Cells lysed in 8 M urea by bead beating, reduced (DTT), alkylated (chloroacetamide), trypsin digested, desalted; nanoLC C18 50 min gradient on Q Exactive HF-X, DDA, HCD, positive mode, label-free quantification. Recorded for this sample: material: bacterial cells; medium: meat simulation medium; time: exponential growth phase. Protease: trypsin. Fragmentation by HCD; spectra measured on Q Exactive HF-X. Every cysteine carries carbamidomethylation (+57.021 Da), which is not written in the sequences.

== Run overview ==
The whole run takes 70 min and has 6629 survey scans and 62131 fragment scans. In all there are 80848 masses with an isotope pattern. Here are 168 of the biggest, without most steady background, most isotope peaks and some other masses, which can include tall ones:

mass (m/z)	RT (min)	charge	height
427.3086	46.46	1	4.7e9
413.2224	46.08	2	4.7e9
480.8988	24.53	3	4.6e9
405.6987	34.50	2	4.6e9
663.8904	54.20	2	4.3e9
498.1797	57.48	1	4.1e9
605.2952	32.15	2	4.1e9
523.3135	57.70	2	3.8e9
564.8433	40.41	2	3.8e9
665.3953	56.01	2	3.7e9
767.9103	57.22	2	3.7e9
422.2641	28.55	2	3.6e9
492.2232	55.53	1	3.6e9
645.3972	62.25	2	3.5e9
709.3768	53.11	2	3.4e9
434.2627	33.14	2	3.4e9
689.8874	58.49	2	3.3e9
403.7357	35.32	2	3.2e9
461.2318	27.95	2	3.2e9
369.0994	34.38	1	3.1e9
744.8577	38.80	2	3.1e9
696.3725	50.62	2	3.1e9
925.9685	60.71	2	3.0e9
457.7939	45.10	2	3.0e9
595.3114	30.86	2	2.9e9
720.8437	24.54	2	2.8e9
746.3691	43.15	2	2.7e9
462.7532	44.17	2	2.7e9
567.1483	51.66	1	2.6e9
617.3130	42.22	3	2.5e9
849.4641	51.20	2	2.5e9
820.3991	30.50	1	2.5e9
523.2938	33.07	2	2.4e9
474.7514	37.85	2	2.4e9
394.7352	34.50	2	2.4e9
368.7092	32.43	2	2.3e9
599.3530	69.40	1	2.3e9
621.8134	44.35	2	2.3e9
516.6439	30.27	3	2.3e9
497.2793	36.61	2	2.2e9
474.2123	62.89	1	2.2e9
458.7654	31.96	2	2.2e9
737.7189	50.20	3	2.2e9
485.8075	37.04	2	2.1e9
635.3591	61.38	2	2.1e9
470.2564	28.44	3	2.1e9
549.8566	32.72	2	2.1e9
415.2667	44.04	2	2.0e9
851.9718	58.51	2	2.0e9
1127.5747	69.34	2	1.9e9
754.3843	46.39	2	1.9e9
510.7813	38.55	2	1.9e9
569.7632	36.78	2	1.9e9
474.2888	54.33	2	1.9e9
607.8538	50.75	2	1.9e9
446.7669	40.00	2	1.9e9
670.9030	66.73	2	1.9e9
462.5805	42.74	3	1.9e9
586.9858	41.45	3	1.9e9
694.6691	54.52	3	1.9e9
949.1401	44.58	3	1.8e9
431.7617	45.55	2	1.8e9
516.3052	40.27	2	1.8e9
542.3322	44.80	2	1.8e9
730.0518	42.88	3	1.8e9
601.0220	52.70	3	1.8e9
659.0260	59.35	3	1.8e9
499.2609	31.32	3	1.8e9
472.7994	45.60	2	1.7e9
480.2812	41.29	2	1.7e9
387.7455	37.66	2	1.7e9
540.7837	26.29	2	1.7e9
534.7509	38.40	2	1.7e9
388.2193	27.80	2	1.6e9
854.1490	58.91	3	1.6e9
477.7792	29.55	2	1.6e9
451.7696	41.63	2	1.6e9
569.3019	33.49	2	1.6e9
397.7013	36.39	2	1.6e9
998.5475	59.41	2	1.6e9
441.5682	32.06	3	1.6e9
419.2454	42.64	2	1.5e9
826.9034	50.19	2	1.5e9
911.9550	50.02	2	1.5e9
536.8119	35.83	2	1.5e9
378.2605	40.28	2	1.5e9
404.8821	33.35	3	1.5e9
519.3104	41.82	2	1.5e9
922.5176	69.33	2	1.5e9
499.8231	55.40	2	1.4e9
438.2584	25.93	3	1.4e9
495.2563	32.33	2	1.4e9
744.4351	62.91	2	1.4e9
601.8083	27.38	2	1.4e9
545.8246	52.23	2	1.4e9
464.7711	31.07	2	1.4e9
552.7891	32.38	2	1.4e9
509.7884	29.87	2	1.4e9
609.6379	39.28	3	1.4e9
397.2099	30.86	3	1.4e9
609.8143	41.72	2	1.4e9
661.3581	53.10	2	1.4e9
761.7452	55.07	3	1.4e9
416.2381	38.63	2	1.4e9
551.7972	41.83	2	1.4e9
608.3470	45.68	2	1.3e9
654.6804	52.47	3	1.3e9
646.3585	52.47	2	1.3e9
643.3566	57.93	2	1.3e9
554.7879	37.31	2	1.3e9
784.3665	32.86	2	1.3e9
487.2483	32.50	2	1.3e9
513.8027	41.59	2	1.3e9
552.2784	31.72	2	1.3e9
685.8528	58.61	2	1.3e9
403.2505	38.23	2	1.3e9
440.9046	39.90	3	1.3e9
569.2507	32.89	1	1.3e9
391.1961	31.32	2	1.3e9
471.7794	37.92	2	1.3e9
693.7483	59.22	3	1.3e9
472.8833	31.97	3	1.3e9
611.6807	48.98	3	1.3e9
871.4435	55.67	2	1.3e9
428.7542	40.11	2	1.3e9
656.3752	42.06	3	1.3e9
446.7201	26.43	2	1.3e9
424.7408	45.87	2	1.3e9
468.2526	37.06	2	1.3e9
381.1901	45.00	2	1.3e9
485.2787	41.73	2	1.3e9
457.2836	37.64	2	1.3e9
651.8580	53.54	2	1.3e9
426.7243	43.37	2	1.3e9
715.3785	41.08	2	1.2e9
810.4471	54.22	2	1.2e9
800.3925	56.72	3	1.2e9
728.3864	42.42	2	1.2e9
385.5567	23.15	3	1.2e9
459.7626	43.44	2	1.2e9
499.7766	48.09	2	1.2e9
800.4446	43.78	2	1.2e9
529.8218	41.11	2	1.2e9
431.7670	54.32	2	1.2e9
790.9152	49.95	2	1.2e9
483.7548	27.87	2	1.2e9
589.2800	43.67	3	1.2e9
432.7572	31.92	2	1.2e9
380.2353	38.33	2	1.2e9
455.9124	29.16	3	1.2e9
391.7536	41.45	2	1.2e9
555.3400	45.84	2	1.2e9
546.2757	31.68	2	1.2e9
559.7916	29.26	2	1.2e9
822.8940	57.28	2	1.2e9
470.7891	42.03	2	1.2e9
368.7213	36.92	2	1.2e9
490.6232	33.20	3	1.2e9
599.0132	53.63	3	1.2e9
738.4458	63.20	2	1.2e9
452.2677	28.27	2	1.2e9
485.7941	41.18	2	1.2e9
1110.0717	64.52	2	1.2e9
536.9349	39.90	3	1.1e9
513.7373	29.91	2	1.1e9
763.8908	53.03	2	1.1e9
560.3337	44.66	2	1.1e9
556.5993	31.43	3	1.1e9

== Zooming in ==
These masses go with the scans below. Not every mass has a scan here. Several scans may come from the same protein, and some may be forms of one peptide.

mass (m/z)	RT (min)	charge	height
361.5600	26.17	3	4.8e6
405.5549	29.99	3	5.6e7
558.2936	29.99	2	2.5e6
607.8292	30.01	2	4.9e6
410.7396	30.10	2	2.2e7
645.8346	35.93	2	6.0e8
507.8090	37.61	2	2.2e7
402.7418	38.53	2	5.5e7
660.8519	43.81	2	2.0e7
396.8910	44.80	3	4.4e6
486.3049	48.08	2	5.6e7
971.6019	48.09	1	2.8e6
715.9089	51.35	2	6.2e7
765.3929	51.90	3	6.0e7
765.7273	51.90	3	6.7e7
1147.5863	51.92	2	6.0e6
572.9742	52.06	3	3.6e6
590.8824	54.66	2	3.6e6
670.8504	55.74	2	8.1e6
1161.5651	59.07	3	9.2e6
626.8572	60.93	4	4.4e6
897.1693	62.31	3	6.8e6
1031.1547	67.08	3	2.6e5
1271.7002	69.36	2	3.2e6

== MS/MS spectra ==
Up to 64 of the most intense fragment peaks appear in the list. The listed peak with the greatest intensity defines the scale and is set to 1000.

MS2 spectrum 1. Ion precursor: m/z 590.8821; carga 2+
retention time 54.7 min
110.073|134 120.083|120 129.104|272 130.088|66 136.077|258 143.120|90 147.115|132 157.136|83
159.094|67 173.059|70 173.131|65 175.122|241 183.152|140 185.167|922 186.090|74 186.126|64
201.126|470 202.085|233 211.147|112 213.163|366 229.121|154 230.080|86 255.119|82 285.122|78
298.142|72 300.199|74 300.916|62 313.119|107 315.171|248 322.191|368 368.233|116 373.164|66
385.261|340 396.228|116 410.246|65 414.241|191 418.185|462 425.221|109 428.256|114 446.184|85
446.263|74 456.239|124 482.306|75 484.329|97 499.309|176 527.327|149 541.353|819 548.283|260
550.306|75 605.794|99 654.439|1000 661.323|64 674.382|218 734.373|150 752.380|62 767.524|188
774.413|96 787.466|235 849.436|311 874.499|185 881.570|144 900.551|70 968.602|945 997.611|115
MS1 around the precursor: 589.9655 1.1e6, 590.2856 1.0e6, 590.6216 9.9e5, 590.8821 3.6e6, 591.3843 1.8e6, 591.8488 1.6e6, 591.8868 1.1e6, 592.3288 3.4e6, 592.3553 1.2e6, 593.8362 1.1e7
Sequences that fit: {"VISNIIGVPLR": 0.99}
From: Folate family ECF transporter S component (RAK27_09620, A0AAW9K683)
Peaks accounted for: 173.131 -> int IS-CO, 175.122 -> y(1)+, 183.152 -> int PL-CO, 185.167 -> a(2)+, 201.126 -> int IS, 202.085 -> int SN, 211.147 -> int PL, 213.163 -> b(2)+, 300.199 -> b(3)+, 315.171 -> int ISN, 368.233 -> y(3)-NH3+, 385.261 -> y(3)+, 396.228 -> b(4)-H2O+, 414.241 -> b(4)+, 428.256 -> int ISNI, 484.329 -> y(4)+, 527.327 -> b(5)+, 541.353 -> y(5)+, 654.439 -> y(6)+, 767.524 -> y(7)+, 881.570 -> y(8)+, 968.602 -> y(9)+

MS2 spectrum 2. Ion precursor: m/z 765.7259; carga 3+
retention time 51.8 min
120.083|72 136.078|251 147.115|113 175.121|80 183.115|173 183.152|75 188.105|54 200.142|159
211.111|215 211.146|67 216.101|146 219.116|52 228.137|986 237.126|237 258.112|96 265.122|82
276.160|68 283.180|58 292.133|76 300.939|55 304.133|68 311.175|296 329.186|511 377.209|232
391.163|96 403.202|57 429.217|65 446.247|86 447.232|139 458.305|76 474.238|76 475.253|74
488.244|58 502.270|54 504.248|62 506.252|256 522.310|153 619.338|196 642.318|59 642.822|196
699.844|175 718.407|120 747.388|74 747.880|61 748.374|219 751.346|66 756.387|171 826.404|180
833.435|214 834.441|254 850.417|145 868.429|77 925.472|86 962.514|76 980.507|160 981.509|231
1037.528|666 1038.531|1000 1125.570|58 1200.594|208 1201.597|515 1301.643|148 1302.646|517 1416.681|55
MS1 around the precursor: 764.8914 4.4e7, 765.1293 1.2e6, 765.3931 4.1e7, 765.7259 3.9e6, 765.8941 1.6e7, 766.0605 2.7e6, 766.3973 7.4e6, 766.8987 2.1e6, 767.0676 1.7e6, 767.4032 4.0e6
Sequences that fit: {"DSHTGALSVPIYQVSTYAQEK via the M+1 peak": 0.80}
From: Cystathionine beta-lyase (RAK27_14275, A0AAW9K6J7), if the peptide is right
Peaks accounted for: 136.078 -> imm(Y), 147.115 -> y(1)+, 276.160 -> y(2)+, 474.238 -> b(10)-H2O++, 475.253 -> y(4)+, 751.346 -> b(8)-H2O+, 826.404 -> y(7)+, 850.417 -> b(9)-H2O+, 868.429 -> b(9)+, 925.472 -> y(8)+

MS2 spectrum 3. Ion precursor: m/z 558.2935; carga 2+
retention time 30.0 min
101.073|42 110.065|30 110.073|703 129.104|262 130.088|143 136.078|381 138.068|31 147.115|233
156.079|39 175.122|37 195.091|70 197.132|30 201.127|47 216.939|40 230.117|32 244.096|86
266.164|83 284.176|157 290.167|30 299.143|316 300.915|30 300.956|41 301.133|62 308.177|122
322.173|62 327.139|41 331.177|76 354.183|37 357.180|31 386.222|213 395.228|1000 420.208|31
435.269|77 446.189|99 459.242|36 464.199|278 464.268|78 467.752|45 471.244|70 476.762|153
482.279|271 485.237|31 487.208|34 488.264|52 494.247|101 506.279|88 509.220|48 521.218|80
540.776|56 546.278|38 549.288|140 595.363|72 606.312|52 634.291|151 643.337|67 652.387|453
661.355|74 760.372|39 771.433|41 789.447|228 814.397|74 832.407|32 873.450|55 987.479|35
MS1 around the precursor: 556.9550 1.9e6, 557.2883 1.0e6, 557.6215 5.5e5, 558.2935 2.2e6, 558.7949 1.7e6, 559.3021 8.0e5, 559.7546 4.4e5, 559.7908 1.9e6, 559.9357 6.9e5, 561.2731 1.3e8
Sequences that fit: {"YYHGLPTHK": 0.99}
From: Cystathionine beta-lyase (RAK27_14275, A0AAW9K6J7)
Peaks accounted for: 110.073 -> imm(H), 129.104 -> y(1)-H2O+, 130.088 -> y(1)-NH3+, 136.078 -> imm(Y), 147.115 -> y(1)+, 195.091 -> int HG, 266.164 -> y(2)-H2O+, 284.176 -> y(2)+, 299.143 -> a(2)+, 301.133 -> int YH, 308.177 -> int HGL, 327.139 -> b(2)+, 357.180 -> b(6)-H2O++, 386.222 -> y(7)-H2O++, 395.228 -> y(7)++, 446.189 -> b(3)-H2O+, 464.199 -> b(3)+, 464.268 -> y(4)-H2O+, 467.752 -> y(8)-H2O++, 471.244 -> int YHGL, 476.762 -> y(8)++, 482.279 -> y(4)+, 485.237 -> b(8)++, 521.218 -> b(4)+, 549.288 -> parent-H2O++, 595.363 -> y(5)+, 652.387 -> y(6)+, 771.433 -> y(7)-H2O+, 789.447 -> y(7)+, 814.397 -> b(7)-H2O+, 832.407 -> b(7)+

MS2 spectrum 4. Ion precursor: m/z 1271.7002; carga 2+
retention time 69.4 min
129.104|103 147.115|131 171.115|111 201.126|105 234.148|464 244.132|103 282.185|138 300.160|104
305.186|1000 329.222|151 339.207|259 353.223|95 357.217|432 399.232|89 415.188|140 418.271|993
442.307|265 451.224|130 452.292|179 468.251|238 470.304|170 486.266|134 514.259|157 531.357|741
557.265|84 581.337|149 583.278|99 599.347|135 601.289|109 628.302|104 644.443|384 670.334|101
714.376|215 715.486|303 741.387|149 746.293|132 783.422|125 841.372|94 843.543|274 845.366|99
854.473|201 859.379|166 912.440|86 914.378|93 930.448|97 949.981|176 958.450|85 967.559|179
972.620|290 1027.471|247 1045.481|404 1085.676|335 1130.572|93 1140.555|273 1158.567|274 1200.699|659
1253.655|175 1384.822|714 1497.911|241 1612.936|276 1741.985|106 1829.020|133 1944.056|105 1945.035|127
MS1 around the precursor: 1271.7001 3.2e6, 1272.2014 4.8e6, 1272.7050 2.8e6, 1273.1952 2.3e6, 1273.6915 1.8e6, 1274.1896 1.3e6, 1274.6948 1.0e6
Sequences that fit: {"LSVGLEDSEDLIADLEQALLLASK": 0.99}
From: Cystathionine beta-lyase (RAK27_14275, A0AAW9K6J7)
Peaks accounted for: 129.104 -> y(1)-H2O+, 147.115 -> y(1)+, 171.115 -> int GL, 201.126 -> b(2)+, 234.148 -> y(2)+, 244.132 -> int SVG, 282.185 -> b(3)-H2O+, 300.160 -> int GLE, 305.186 -> y(3)+, 329.222 -> a(4)+, 339.207 -> b(4)-H2O+, 357.217 -> b(4)+, 399.232 -> int VGLE, 415.188 -> int GLED, 418.271 -> y(4)+, 442.307 -> a(5)+, 452.292 -> b(5)-H2O+, 470.304 -> b(5)+, 531.357 -> y(5)+, 581.337 -> b(6)-H2O+, 599.347 -> b(6)+, 644.443 -> y(6)+, 714.376 -> b(7)+, 715.486 -> y(7)+, 843.543 -> y(8)+, 912.440 -> b(9)-H2O+, 930.448 -> b(9)+, 1027.471 -> b(10)-H2O+, 1045.481 -> b(10)+, 1085.676 -> y(10)+, 1130.572 -> a(11)+, 1140.555 -> b(11)-H2O+, 1158.567 -> b(11)+, 1200.699 -> y(11)+, 1384.822 -> y(13)+, 1497.911 -> y(14)+, 1612.936 -> y(15)+, 1741.985 -> y(16)+, 1829.020 -> y(17)+, 1944.056 -> y(18)+

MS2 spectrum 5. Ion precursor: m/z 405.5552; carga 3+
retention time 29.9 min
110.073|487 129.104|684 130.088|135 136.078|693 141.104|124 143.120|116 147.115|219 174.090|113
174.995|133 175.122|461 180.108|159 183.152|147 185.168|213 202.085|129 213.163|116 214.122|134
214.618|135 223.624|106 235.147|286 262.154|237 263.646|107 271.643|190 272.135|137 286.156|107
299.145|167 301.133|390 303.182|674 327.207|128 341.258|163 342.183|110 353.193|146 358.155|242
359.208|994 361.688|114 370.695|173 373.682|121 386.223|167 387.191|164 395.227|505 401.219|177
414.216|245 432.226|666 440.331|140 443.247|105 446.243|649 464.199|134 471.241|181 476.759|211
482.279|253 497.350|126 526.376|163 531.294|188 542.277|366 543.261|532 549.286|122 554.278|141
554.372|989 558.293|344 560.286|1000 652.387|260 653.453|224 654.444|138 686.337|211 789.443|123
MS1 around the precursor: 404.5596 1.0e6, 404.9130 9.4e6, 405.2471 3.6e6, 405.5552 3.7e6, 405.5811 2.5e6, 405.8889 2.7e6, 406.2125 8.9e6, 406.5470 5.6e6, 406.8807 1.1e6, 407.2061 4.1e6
Compared with scan 3, the neutral mass is about 99.07 Da heavier. The two peak together, so the shorter may have broken off the longer in the ion source. Shared peaks include that scan's y(1)+, y(4)+, y(6)+, y(7)+, y(7)++ and y(8)++.
Sequences that fit: {"VYYHGLPTHK": 0.99}
From: Cystathionine beta-lyase (RAK27_14275, A0AAW9K6J7)
Peaks accounted for: 110.073 -> imm(H), 129.104 -> y(1)-H2O+, 130.088 -> y(1)-NH3+, 136.078 -> imm(Y), 147.115 -> y(1)+, 235.147 -> a(2)+, 358.155 -> int YHG, 386.223 -> y(7)-H2O++, 395.227 -> y(7)++, 464.199 -> int YYH, 471.241 -> int YHGL, 476.759 -> y(8)++, 482.279 -> y(4)+, 549.286 -> y(9)-H2O++, 558.293 -> y(9)++, 652.387 -> y(6)+, 789.443 -> y(7)+

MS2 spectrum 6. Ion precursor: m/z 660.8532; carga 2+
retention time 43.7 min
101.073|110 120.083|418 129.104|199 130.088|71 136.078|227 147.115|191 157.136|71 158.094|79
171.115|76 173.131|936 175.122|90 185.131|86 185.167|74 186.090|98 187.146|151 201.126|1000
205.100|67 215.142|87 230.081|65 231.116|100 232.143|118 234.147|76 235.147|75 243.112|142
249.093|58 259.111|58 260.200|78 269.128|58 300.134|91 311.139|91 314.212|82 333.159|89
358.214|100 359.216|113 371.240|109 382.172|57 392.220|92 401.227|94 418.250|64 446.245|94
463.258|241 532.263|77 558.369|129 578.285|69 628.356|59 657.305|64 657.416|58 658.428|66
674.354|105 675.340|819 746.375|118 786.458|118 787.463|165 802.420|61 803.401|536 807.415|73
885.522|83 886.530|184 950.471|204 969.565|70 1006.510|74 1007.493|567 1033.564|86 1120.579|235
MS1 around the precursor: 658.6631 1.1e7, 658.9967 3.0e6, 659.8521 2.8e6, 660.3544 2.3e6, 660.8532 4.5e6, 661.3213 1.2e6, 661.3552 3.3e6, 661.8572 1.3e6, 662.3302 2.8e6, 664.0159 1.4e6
Sequences that fit: no confident match

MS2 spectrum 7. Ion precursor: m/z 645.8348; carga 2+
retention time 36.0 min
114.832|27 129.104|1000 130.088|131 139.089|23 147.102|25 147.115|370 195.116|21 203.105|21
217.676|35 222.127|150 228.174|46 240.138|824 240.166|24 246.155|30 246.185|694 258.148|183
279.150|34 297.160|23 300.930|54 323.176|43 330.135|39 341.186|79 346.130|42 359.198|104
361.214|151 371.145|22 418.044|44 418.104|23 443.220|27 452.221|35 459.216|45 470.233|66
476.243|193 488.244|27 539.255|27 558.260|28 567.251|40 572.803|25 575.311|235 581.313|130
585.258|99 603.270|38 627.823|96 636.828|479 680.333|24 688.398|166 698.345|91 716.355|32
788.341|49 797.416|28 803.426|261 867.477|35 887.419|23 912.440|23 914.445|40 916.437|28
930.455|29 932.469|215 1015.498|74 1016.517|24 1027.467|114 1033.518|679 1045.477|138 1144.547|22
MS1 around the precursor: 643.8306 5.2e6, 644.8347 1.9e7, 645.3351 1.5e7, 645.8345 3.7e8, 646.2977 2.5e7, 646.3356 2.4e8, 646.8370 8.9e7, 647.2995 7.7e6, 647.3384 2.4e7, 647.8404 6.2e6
Sequences that fit: {"EKTQ(deam)DFHTRK": 0.60, "KETQ(deam)DFHTRK": 0.15}
Peaks accounted for (top candidate): 129.104 -> y(1)-H2O+, 130.088 -> y(1)-NH3+, 147.115 -> y(1)+, 240.138 -> b(2)-H2O+, 258.148 -> b(2)+, 341.186 -> b(3)-H2O+, 346.130 -> int TQ(deam)D, 359.198 -> b(3)+, 470.233 -> b(4)-H2O+, 488.244 -> b(4)+, 572.803 -> y(9)-NH3++, 581.313 -> y(9)++, 585.258 -> b(5)-H2O+, 603.270 -> b(5)+, 636.828 -> parent-H2O++, 688.398 -> y(5)+, 803.426 -> y(6)+, 932.469 -> y(7)+, 1033.518 -> y(8)+, 1144.547 -> b(9)+

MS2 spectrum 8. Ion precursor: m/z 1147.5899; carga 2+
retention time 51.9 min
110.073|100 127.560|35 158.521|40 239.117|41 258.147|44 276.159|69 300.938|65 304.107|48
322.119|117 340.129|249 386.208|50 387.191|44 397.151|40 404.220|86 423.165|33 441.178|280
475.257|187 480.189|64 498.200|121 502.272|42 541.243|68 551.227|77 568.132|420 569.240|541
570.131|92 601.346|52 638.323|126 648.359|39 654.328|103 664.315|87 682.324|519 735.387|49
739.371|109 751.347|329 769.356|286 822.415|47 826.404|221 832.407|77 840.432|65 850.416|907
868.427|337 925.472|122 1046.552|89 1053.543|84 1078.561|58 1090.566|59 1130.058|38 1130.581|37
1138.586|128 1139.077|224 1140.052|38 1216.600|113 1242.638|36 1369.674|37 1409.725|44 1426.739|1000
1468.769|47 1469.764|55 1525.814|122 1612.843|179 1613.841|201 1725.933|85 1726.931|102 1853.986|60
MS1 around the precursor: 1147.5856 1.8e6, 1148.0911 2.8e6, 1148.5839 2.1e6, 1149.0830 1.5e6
Sequences that fit: {"DSHTGALSVPIYQVSTYAQEK": 0.99}
From: Cystathionine beta-lyase (RAK27_14275, A0AAW9K6J7)
Peaks accounted for: 110.073 -> imm(H), 239.117 -> int HT, 258.147 -> y(2)-H2O+, 276.159 -> y(2)+, 322.119 -> b(3)-H2O+, 340.129 -> b(3)+, 386.208 -> y(3)-H2O+, 387.191 -> y(3)-NH3+, 404.220 -> y(3)+, 423.165 -> b(4)-H2O+, 441.178 -> b(4)+, 475.257 -> y(4)+, 480.189 -> b(5)-H2O+, 498.200 -> b(5)+, 502.272 -> int PIYQ, 541.243 -> a(6)+, 551.227 -> b(6)-H2O+, 569.240 -> b(6)+, 601.346 -> int PIYQV, 638.323 -> y(5)+, 654.328 -> a(7)+, 664.315 -> b(7)-H2O+, 682.324 -> b(7)+, 739.371 -> y(6)+, 751.347 -> b(8)-H2O+, 769.356 -> b(8)+, 826.404 -> y(7)+, 840.432 -> a(9)+, 850.416 -> b(9)-H2O+, 868.427 -> b(9)+, 925.472 -> y(8)+, 1046.552 -> y(19)++, 1053.543 -> y(9)+, 1078.561 -> b(11)+, 1138.586 -> parent-H2O++, 1139.077 -> parent-NH3++, 1216.600 -> y(10)+, 1426.739 -> y(12)+, 1468.769 -> b(14)+, 1469.764 -> b(14)+ isotope, 1525.814 -> y(13)+, 1612.843 -> y(14)+, 1613.841 -> y(14)+ isotope, 1725.933 -> y(15)+, 1726.931 -> y(15)+ isotope, 1853.986 -> y(17)+

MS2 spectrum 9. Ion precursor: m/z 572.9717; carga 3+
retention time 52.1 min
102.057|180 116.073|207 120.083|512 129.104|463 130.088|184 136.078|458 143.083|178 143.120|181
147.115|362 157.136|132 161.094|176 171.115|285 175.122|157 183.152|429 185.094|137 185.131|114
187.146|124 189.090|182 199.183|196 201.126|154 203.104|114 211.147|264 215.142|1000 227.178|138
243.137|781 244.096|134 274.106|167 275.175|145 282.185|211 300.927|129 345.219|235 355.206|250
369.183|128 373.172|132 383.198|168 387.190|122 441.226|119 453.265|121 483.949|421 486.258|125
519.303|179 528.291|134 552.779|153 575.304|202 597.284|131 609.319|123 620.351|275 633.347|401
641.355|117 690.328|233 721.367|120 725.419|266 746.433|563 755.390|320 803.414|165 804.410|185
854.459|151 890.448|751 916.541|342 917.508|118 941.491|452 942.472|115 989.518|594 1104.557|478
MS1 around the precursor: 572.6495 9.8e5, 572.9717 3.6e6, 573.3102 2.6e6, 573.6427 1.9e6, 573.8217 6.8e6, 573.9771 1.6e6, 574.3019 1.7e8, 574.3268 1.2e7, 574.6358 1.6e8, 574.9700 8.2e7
Sequences that fit: {"LEVGDTIVSLDGHSFK": 0.90}
From: endopeptidase La (RAK27_16835, A0AAW9K6K3)
Peaks accounted for: 102.057 -> imm(E), 120.083 -> imm(F), 129.104 -> y(1)-H2O+, 130.088 -> y(1)-NH3+, 147.115 -> y(1)+, 215.142 -> a(2)+, 243.137 -> b(2)+, 274.106 -> int GDT, 387.190 -> int GDTI, 486.258 -> y(9)-H2O++, 575.304 -> y(5)+, 690.328 -> y(6)+, 803.414 -> y(7)+, 890.448 -> y(8)+, 989.518 -> y(9)+

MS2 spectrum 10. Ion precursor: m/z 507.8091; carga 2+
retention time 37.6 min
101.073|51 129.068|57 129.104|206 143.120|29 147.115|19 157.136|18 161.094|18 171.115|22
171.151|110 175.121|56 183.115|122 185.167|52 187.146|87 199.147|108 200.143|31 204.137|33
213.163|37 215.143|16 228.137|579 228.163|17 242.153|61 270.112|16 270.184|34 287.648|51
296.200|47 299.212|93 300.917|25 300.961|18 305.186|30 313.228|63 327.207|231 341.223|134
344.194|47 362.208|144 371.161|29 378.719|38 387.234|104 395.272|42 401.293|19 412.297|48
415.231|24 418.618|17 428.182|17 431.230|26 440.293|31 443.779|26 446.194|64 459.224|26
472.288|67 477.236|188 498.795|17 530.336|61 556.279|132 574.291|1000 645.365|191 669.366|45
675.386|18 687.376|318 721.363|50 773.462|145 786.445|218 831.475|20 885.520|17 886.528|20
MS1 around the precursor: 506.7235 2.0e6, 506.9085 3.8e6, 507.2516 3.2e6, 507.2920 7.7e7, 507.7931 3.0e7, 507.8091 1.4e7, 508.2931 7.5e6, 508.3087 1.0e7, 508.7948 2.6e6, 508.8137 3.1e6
Sequences that fit: {"AGIKDELIR": 0.99}
From: Cystathionine beta-lyase (RAK27_14275, A0AAW9K6J7)
Peaks accounted for: 101.073 -> a(2)+, 129.068 -> b(2)+, 175.121 -> y(1)+, 242.153 -> b(3)+, 378.719 -> y(6)-NH3++, 387.234 -> y(6)++, 401.293 -> y(3)+, 443.779 -> y(7)++, 472.288 -> y(8)++, 530.336 -> y(4)+, 645.365 -> y(5)+, 773.462 -> y(6)+

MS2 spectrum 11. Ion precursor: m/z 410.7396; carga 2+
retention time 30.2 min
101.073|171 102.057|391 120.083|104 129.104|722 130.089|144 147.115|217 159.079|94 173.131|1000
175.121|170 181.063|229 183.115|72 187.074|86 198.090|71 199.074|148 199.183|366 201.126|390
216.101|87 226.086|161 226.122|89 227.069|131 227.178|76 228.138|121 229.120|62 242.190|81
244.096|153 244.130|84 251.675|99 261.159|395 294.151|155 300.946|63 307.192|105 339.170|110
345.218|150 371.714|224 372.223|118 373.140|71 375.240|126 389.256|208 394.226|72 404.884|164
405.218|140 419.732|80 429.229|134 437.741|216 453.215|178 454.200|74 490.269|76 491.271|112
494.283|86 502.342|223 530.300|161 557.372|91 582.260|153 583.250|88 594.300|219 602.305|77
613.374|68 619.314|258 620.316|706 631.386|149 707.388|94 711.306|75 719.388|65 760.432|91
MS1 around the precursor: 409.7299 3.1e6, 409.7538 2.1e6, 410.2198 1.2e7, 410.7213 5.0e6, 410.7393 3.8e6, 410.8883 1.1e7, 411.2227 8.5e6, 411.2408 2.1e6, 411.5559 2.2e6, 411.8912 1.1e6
Sequences that fit: {"LLNSVM(ox)K": 0.90}
From: Cystathionine beta-lyase (RAK27_14275, A0AAW9K6J7)
Peaks accounted for: 129.104 -> y(1)-H2O+, 130.089 -> y(1)-NH3+, 147.115 -> y(1)+, 199.183 -> a(2)+, 227.178 -> b(2)+, 294.151 -> y(2)+, 530.300 -> y(5)-CH4SO+, 594.300 -> y(5)+, 707.388 -> y(6)+

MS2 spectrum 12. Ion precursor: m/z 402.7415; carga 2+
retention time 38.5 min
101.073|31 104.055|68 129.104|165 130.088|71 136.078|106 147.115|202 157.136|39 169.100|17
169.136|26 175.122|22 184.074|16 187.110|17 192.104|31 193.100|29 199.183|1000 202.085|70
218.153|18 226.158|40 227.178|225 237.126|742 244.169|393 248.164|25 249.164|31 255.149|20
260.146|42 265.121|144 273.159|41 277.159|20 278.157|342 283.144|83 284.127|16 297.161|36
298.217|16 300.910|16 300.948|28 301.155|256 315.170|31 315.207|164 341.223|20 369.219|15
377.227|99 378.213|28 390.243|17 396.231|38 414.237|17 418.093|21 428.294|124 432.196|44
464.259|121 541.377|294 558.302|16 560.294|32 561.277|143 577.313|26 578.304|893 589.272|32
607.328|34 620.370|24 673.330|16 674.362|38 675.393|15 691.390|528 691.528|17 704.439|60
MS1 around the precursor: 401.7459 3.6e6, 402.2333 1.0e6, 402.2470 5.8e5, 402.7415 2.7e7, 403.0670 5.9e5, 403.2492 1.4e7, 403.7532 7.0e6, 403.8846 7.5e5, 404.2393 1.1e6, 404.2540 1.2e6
Against scan 11, the neutral mass is about 16.00 Da lighter. Recurring here: that scan's b(2)+ and y(1)+. Moved by the same mass: scan 11's y(2)+ to 278.157, y(5)+ to 578.304, y(6)+ to 691.390.
Sequences that fit: {"LLNSVMK": 0.99}
From: Cystathionine beta-lyase (RAK27_14275, A0AAW9K6J7)
Peaks accounted for: 104.055 -> imm(M), 129.104 -> y(1)-H2O+, 130.088 -> y(1)-NH3+, 147.115 -> y(1)+, 169.100 -> int SV-H2O, 184.074 -> int NS-H2O, 187.110 -> int SV, 199.183 -> a(2)+, 202.085 -> int NS, 227.178 -> b(2)+, 260.146 -> y(2)-H2O+, 278.157 -> y(2)+, 283.144 -> int NSV-H2O, 297.161 -> int LNS-H2O, 301.155 -> int NSV, 315.170 -> int LNS, 341.223 -> b(3)+, 377.227 -> y(3)+, 432.196 -> int NSVM, 464.259 -> y(4)+, 560.294 -> y(5)-H2O+, 561.277 -> y(5)-NH3+, 578.304 -> y(5)+, 674.362 -> y(6)-NH3+, 691.390 -> y(6)+
Further peaks fit a co-eluting peptide: TYIIAPK (2+), giving 244.169 -> y(2)+, 265.121 -> b(2)+, 315.207 -> y(3)+, 428.294 -> y(4)+, 541.377 -> y(5)+, 704.439 -> y(6)+

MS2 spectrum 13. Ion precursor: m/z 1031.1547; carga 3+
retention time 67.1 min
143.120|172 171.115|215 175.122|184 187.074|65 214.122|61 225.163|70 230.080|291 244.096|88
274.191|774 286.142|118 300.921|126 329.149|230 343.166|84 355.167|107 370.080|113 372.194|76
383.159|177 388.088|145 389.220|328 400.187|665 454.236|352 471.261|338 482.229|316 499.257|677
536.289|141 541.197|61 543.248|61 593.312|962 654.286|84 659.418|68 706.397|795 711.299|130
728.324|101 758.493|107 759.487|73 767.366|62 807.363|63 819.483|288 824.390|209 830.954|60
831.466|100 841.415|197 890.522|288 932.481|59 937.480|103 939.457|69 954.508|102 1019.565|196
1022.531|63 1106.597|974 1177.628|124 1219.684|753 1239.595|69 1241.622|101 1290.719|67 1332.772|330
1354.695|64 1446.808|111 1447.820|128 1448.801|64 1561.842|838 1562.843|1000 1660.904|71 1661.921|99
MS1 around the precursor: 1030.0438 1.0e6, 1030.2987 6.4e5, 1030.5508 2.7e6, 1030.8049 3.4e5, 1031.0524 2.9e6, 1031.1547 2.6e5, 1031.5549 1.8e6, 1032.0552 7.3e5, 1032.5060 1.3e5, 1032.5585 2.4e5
Sequences that fit: no peptide assigned

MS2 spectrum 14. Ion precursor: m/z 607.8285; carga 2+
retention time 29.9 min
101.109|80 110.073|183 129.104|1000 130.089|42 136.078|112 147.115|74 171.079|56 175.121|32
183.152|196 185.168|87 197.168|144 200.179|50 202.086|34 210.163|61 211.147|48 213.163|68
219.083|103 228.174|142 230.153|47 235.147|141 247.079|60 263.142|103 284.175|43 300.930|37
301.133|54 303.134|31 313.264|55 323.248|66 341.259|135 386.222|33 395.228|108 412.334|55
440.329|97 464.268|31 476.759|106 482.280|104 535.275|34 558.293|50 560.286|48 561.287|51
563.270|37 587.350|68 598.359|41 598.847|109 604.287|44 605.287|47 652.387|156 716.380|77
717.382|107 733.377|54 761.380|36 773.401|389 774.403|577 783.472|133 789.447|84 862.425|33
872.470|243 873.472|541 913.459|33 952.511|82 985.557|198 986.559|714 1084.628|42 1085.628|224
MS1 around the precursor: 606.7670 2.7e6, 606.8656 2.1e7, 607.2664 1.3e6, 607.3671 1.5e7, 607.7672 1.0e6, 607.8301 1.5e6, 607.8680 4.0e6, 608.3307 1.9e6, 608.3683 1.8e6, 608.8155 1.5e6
Same neutral mass as scan 5, at another charge and at about the same time. Recurring here: that scan's y(1)+, y(4)+, y(6)+, y(7)+, y(7)++, y(8)++ and y(9)++.
Sequences that fit: {"VYYHGLPTHK": 0.99}
From: Cystathionine beta-lyase (RAK27_14275, A0AAW9K6J7)
Peaks accounted for: 101.109 -> imm(K), 110.073 -> imm(H), 129.104 -> y(1)-H2O+, 130.089 -> y(1)-NH3+, 136.078 -> imm(Y), 147.115 -> y(1)+, 235.147 -> a(2)+, 263.142 -> b(2)+, 284.175 -> y(2)+, 386.222 -> y(7)-H2O++, 395.228 -> y(7)++, 464.268 -> y(4)-H2O+, 476.759 -> y(8)++, 482.280 -> y(4)+, 535.275 -> a(4)+, 558.293 -> y(9)++, 563.270 -> b(4)+, 652.387 -> y(6)+, 733.377 -> b(6)+, 789.447 -> y(7)+, 952.511 -> y(8)+
Further peaks fit a co-eluting peptide: KVIVGGVNSPSR (2+), giving 175.121 -> y(1)+, 228.174 -> b(2)+, 341.259 -> b(3)+, 440.329 -> b(4)+, 560.286 -> y(5)+, 716.380 -> y(7)+, 773.401 -> y(8)+, 872.470 -> y(9)+, 985.557 -> y(10)+, 1084.628 -> y(11)+

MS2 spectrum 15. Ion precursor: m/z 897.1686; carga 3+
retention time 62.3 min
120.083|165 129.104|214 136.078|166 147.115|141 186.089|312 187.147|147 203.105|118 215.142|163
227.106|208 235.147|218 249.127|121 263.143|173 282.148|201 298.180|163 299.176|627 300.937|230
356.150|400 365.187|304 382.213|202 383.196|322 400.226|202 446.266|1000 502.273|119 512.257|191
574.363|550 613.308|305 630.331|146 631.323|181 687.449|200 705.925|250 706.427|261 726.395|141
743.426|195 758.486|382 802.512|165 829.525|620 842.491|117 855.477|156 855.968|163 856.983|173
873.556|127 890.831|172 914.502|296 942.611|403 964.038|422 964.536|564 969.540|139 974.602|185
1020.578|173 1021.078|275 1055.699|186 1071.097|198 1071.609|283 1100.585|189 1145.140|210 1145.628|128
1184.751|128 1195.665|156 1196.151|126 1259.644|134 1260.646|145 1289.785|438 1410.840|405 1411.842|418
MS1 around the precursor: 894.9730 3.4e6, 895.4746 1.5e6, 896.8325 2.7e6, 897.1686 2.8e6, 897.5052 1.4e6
Sequences that fit: {"QGLTFTIVDTSNPEEIIAAIKPTTK via the M+2 peak": 0.99}
From: Cystathionine beta-lyase (RAK27_14275, A0AAW9K6J7)
Peaks accounted for: 120.083 -> imm(F), 129.104 -> y(1)-H2O+, 147.115 -> y(1)+, 186.089 -> b(2)+, 187.147 -> int LT-CO, 203.105 -> int TT, 215.142 -> int LT, 227.106 -> int PE, 249.127 -> int TF, 282.148 -> b(3)-NH3+, 299.176 -> b(3)+, 356.150 -> int PEE, 382.213 -> b(4)-H2O+, 383.196 -> b(4)-NH3+, 400.226 -> b(4)+, 446.266 -> y(4)+, 574.363 -> y(5)+, 630.331 -> b(6)-H2O+, 631.323 -> b(6)-NH3+, 687.449 -> y(6)+, 705.925 -> y(13)++, 706.427 -> y(13)++ isotope, 743.426 -> b(7)-H2O+, 758.486 -> y(7)+, 829.525 -> y(8)+, 842.491 -> b(8)-H2O+, 856.983 -> y(16)++, 890.831 -> parent-NH3+++, 914.502 -> y(17)++, 942.611 -> y(9)+, 964.038 -> y(18)++, 964.536 -> y(18)++ isotope, 1020.578 -> y(19)++, 1021.078 -> y(19)++ isotope, 1055.699 -> y(10)+, 1071.097 -> y(20)++, 1184.751 -> y(11)+, 1259.644 -> b(12)-H2O+, 1260.646 -> b(12)-H2O+ isotope, 1410.840 -> y(13)+, 1411.842 -> y(13)+ isotope

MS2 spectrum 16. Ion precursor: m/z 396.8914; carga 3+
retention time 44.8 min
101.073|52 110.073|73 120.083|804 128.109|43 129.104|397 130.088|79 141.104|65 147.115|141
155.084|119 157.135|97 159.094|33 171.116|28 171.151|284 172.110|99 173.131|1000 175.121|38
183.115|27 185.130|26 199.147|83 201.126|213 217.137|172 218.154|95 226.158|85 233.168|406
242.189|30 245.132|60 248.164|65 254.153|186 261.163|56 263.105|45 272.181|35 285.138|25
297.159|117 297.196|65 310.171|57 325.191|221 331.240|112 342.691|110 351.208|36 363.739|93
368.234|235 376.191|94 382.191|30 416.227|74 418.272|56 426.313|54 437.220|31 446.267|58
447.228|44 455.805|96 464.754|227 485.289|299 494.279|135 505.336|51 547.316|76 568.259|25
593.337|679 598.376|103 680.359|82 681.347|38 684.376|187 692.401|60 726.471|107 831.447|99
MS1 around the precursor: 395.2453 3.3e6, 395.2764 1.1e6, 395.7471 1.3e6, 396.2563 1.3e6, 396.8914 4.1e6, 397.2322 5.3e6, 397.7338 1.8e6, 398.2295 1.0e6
Sequences that fit: {"FLPFHEGLTK": 0.99}
From: endopeptidase La (RAK27_16835, A0AAW9K6K3)
Peaks accounted for: 110.073 -> imm(H), 120.083 -> imm(F), 129.104 -> y(1)-H2O+, 130.088 -> y(1)-NH3+, 147.115 -> y(1)+, 201.126 -> y(4)-NH3++, 233.168 -> a(2)+, 248.164 -> y(2)+, 261.163 -> b(2)+, 310.171 -> y(8)+++, 342.691 -> y(6)++, 382.191 -> int PFH, 416.227 -> y(7)++, 418.272 -> y(4)+, 437.220 -> int HEGL, 464.754 -> y(8)++, 547.316 -> y(5)+, 568.259 -> int PFHEG, 681.347 -> int PFHEGL, 684.376 -> y(6)+, 831.447 -> y(7)+

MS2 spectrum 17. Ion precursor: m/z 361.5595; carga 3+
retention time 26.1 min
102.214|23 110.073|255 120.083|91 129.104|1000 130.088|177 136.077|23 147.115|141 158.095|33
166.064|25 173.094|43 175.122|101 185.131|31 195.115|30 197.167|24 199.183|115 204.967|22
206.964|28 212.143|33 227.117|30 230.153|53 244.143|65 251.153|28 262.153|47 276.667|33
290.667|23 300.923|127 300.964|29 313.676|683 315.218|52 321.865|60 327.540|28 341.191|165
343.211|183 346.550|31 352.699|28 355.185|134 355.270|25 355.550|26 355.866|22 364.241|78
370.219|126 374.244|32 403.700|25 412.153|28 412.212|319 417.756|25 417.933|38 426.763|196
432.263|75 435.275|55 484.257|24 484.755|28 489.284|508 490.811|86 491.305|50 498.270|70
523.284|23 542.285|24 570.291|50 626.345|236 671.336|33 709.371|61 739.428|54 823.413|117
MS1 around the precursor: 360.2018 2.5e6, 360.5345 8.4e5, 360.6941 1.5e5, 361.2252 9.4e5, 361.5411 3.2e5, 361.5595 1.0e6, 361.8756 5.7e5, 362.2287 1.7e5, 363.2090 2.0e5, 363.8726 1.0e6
Sequences that fit: {"TKLIHGGISR via the M+1 peak": 0.99}
From: Cystathionine beta-lyase (RAK27_14275, A0AAW9K6J7)
Peaks accounted for: 110.073 -> imm(H), 158.095 -> y(1)-NH3+, 175.122 -> y(1)+, 212.143 -> b(2)-H2O+, 230.153 -> b(2)+, 244.143 -> y(2)-H2O+, 251.153 -> int IH, 262.153 -> y(2)+, 313.676 -> y(6)++, 327.540 -> y(9)+++, 355.550 -> parent-NH3+++, 364.241 -> int LIH, 370.219 -> y(7)++, 417.756 -> y(8)-H2O++, 426.763 -> y(8)++, 432.263 -> y(4)+, 489.284 -> y(5)+, 490.811 -> y(9)++, 626.345 -> y(6)+, 739.428 -> y(7)+

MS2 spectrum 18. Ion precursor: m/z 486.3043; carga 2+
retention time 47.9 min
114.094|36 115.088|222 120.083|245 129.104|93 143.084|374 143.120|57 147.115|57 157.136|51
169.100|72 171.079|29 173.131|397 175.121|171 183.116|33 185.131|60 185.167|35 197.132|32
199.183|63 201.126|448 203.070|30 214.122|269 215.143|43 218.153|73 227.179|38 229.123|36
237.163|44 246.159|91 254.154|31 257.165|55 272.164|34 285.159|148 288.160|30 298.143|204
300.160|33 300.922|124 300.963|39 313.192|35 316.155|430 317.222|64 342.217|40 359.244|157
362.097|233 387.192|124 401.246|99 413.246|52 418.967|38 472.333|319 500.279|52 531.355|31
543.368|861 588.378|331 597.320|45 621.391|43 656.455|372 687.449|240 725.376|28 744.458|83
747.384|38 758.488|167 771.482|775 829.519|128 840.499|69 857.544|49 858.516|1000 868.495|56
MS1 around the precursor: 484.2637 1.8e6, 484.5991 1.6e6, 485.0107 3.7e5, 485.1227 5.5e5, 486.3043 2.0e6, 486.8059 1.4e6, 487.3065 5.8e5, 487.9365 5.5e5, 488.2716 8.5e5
Sequences that fit: {"ISDIALIAR": 0.99}
From: Cystathionine beta-lyase (RAK27_14275, A0AAW9K6J7)
Peaks accounted for: 157.136 -> int IA-CO, 173.131 -> a(2)+, 175.121 -> y(1)+, 183.116 -> b(2)-H2O+, 185.131 -> int IA, 199.183 -> int LI-CO, 201.126 -> b(2)+, 203.070 -> int SD, 227.179 -> int LI, 229.123 -> int DI, 246.159 -> y(2)+, 288.160 -> a(3)+, 298.143 -> b(3)-H2O+, 300.160 -> int DIA, 316.155 -> b(3)+, 342.217 -> y(3)-NH3+, 359.244 -> y(3)+, 387.192 -> int SDIA, 413.246 -> int DIAL, 472.333 -> y(4)+, 500.279 -> b(5)+, 543.368 -> y(5)+, 656.455 -> y(6)+, 771.482 -> y(7)+, 840.499 -> y(8)-H2O+, 858.516 -> y(8)+

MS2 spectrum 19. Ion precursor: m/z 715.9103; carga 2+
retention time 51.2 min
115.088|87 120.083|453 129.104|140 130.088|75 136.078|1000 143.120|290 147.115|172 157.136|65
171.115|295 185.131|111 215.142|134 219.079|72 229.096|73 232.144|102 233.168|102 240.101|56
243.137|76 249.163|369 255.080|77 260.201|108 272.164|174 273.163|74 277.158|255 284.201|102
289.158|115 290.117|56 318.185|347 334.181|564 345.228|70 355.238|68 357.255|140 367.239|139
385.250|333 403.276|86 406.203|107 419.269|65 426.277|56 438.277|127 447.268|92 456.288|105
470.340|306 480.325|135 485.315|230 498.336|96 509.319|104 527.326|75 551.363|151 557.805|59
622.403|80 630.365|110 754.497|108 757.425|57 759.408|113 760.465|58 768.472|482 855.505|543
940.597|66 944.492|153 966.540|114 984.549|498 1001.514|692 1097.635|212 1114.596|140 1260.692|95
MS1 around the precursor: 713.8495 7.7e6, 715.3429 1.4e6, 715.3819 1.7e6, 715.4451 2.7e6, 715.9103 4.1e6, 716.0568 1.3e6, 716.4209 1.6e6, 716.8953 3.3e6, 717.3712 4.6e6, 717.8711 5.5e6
Sequences that fit: {"AVYLESPSNPLLK": 0.99}
From: Cystathionine beta-lyase (RAK27_14275, A0AAW9K6J7)
Peaks accounted for: 129.104 -> y(1)-H2O+, 130.088 -> y(1)-NH3+, 136.078 -> imm(Y), 143.120 -> a(2)+, 147.115 -> y(1)+, 171.115 -> b(2)+, 215.142 -> int LE-CO, 243.137 -> int LE, 249.163 -> int YL-CO, 260.201 -> y(2)+, 277.158 -> int YL, 334.181 -> b(3)+, 406.203 -> int YLE, 419.269 -> a(4)+, 438.277 -> int NPLL, 447.268 -> b(4)+, 470.340 -> y(4)+, 768.472 -> y(7)+, 855.505 -> y(8)+, 966.540 -> y(9)-H2O+, 984.549 -> y(9)+, 1097.635 -> y(10)+, 1260.692 -> y(11)+
Further peaks fit a co-eluting peptide: LGFIGGQEGEVIGR (2+), giving 232.144 -> y(2)+, 318.185 -> b(3)+, 345.228 -> y(3)+, 630.365 -> y(6)+, 759.408 -> y(7)+, 944.492 -> y(9)+, 1001.514 -> y(10)+, 1114.596 -> y(11)+

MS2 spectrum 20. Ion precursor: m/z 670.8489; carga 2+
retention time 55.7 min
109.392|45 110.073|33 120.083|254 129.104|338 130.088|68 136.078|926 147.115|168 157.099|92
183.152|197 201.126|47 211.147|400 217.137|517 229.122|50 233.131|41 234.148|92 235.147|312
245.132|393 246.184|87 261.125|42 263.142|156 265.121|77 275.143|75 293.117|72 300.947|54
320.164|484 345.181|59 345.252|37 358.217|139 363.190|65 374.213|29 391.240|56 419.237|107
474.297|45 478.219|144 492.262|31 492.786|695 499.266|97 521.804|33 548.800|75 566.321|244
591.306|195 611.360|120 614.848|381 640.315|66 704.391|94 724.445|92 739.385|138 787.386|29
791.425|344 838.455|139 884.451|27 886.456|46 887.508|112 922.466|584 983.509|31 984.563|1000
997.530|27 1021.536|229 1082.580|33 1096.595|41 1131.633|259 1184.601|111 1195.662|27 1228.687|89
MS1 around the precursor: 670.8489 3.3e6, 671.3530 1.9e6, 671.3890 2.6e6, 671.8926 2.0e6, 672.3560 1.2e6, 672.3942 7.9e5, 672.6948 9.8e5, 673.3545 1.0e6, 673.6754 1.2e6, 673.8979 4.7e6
Sequences that fit: {"GVYVMSILDESK": 0.99}
From: endopeptidase La (RAK27_16835, A0AAW9K6K3)
Peaks accounted for: 129.104 -> a(2)+, 130.088 -> y(1)-NH3+, 136.078 -> imm(Y), 147.115 -> y(1)+, 157.099 -> b(2)+, 234.148 -> y(2)+, 320.164 -> b(3)+, 345.181 -> y(3)-H2O+, 363.190 -> y(3)+, 391.240 -> a(4)+, 419.237 -> b(4)+, 478.219 -> y(4)+, 591.306 -> y(5)+, 704.391 -> y(6)+, 791.425 -> y(7)+, 922.466 -> y(8)+, 1021.536 -> y(9)+, 1184.601 -> y(10)+

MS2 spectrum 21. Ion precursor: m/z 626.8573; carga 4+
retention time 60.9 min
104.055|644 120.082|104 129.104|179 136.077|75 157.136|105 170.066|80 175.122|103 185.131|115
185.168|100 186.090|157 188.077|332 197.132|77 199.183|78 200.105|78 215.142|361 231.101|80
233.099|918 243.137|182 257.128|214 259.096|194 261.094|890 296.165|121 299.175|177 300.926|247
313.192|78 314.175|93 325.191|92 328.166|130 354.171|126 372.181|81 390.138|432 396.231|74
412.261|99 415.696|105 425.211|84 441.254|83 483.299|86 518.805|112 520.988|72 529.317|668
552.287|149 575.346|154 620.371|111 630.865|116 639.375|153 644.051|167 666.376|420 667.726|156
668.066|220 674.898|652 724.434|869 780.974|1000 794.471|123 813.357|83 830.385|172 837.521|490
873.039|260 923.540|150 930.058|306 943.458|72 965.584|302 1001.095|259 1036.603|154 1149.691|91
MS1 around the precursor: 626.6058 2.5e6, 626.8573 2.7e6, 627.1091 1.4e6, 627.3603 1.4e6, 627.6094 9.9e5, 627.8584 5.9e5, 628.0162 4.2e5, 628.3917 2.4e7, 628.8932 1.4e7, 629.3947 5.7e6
Sequences that fit: {"MEELAANALLVAQLLEKHPSVAR via the M+1 peak": 0.99}
From: Cystathionine beta-lyase (RAK27_14275, A0AAW9K6J7)
Peaks accounted for: 104.055 -> imm(M), 157.136 -> int LA-CO, 175.122 -> y(1)+, 185.131 -> int LA, 186.090 -> int AN, 200.105 -> int AQ, 215.142 -> int EL-CO, 231.101 -> int EE-CO, 233.099 -> a(2)+, 243.137 -> int EL, 257.128 -> int AAN, 259.096 -> int EE, 261.094 -> b(2)+, 296.165 -> int ELA-H2O, 299.175 -> int NAL, 313.192 -> int AQL, 314.175 -> int ELA, 328.166 -> int AANA, 354.171 -> int EEL-H2O, 372.181 -> int EEL, 390.138 -> b(3)+, 412.261 -> int NALL, 518.805 -> y(9)++, 520.988 -> y(14)+++, 529.317 -> y(5)+, 575.346 -> y(10)++, 620.371 -> y(17)+++, 630.865 -> y(11)-NH3++, 639.375 -> y(11)++, 644.051 -> y(18)+++, 666.376 -> y(6)+, 667.726 -> y(19)+++, 668.066 -> y(19)+++ isotope, 674.898 -> y(12)++, 724.434 -> y(13)++, 780.974 -> y(14)++, 794.471 -> y(7)+, 813.357 -> b(8)-NH3+, 830.385 -> b(8)+, 837.521 -> y(15)++, 873.039 -> y(16)++, 930.058 -> y(17)++, 943.458 -> b(9)+, 965.584 -> y(18)++, 1001.095 -> y(19)++, 1036.603 -> y(9)+, 1149.691 -> y(10)+

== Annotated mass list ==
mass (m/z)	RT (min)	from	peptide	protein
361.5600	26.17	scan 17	TKLIHGGISR via the M+1 peak	Cystathionine beta-lyase (A0AAW9K6J7)
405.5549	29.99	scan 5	VYYHGLPTHK	Cystathionine beta-lyase (A0AAW9K6J7)
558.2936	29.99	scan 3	YYHGLPTHK	Cystathionine beta-lyase (A0AAW9K6J7)
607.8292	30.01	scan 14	VYYHGLPTHK	Cystathionine beta-lyase (A0AAW9K6J7)
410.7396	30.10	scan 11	LLNSVM(ox)K	Cystathionine beta-lyase (A0AAW9K6J7)
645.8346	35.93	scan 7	EKTQ(deam)DFHTRK (uncertain)	-
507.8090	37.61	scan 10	AGIKDELIR	Cystathionine beta-lyase (A0AAW9K6J7)
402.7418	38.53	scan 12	LLNSVMK	Cystathionine beta-lyase (A0AAW9K6J7)
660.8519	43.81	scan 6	unknown	-
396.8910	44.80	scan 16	FLPFHEGLTK	endopeptidase La (A0AAW9K6K3)
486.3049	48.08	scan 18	ISDIALIAR	Cystathionine beta-lyase (A0AAW9K6J7)
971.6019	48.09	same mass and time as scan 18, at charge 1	ISDIALIAR	Cystathionine beta-lyase (A0AAW9K6J7)
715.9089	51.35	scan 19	AVYLESPSNPLLK	Cystathionine beta-lyase (A0AAW9K6J7)
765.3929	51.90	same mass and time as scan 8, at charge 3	DSHTGALSVPIYQVSTYAQEK	Cystathionine beta-lyase (A0AAW9K6J7)
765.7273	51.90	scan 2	DSHTGALSVPIYQVSTYAQEK via the M+1 peak (uncertain)	Cystathionine beta-lyase (A0AAW9K6J7), if the peptide is right
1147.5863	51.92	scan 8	DSHTGALSVPIYQVSTYAQEK	Cystathionine beta-lyase (A0AAW9K6J7)
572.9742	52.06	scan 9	LEVGDTIVSLDGHSFK	endopeptidase La (A0AAW9K6K3)
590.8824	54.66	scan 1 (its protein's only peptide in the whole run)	VISNIIGVPLR	Folate family ECF transporter S component (A0AAW9K683) (rests on one peptide)
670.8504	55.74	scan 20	GVYVMSILDESK	endopeptidase La (A0AAW9K6K3)
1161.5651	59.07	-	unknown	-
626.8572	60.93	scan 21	MEELAANALLVAQLLEKHPSVAR via the M+1 peak	Cystathionine beta-lyase (A0AAW9K6J7)
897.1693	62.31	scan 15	QGLTFTIVDTSNPEEIIAAIKPTTK via the M+2 peak	Cystathionine beta-lyase (A0AAW9K6J7)
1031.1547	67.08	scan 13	unknown	-
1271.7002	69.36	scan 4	LSVGLEDSEDLIADLEQALLLASK	Cystathionine beta-lyase (A0AAW9K6J7)

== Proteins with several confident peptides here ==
- Scans 3, 4, 5, 8, 10, 11, 12, 14, 15, 17, 18, 19 and 21: 11 peptides of Cystathionine beta-lyase (RAK27_14275, A0AAW9K6J7). These scans cover residues 5-35, 104-110, 112-158, 249-281 and 349-381 of its 381 residues. Scan 2 may belong here too.
- Scans 9, 16 and 20: 3 peptides of endopeptidase La (RAK27_16835, A0AAW9K6K3). These scans cover residues 76-85, 131-142 and 147-162 of its 345 residues.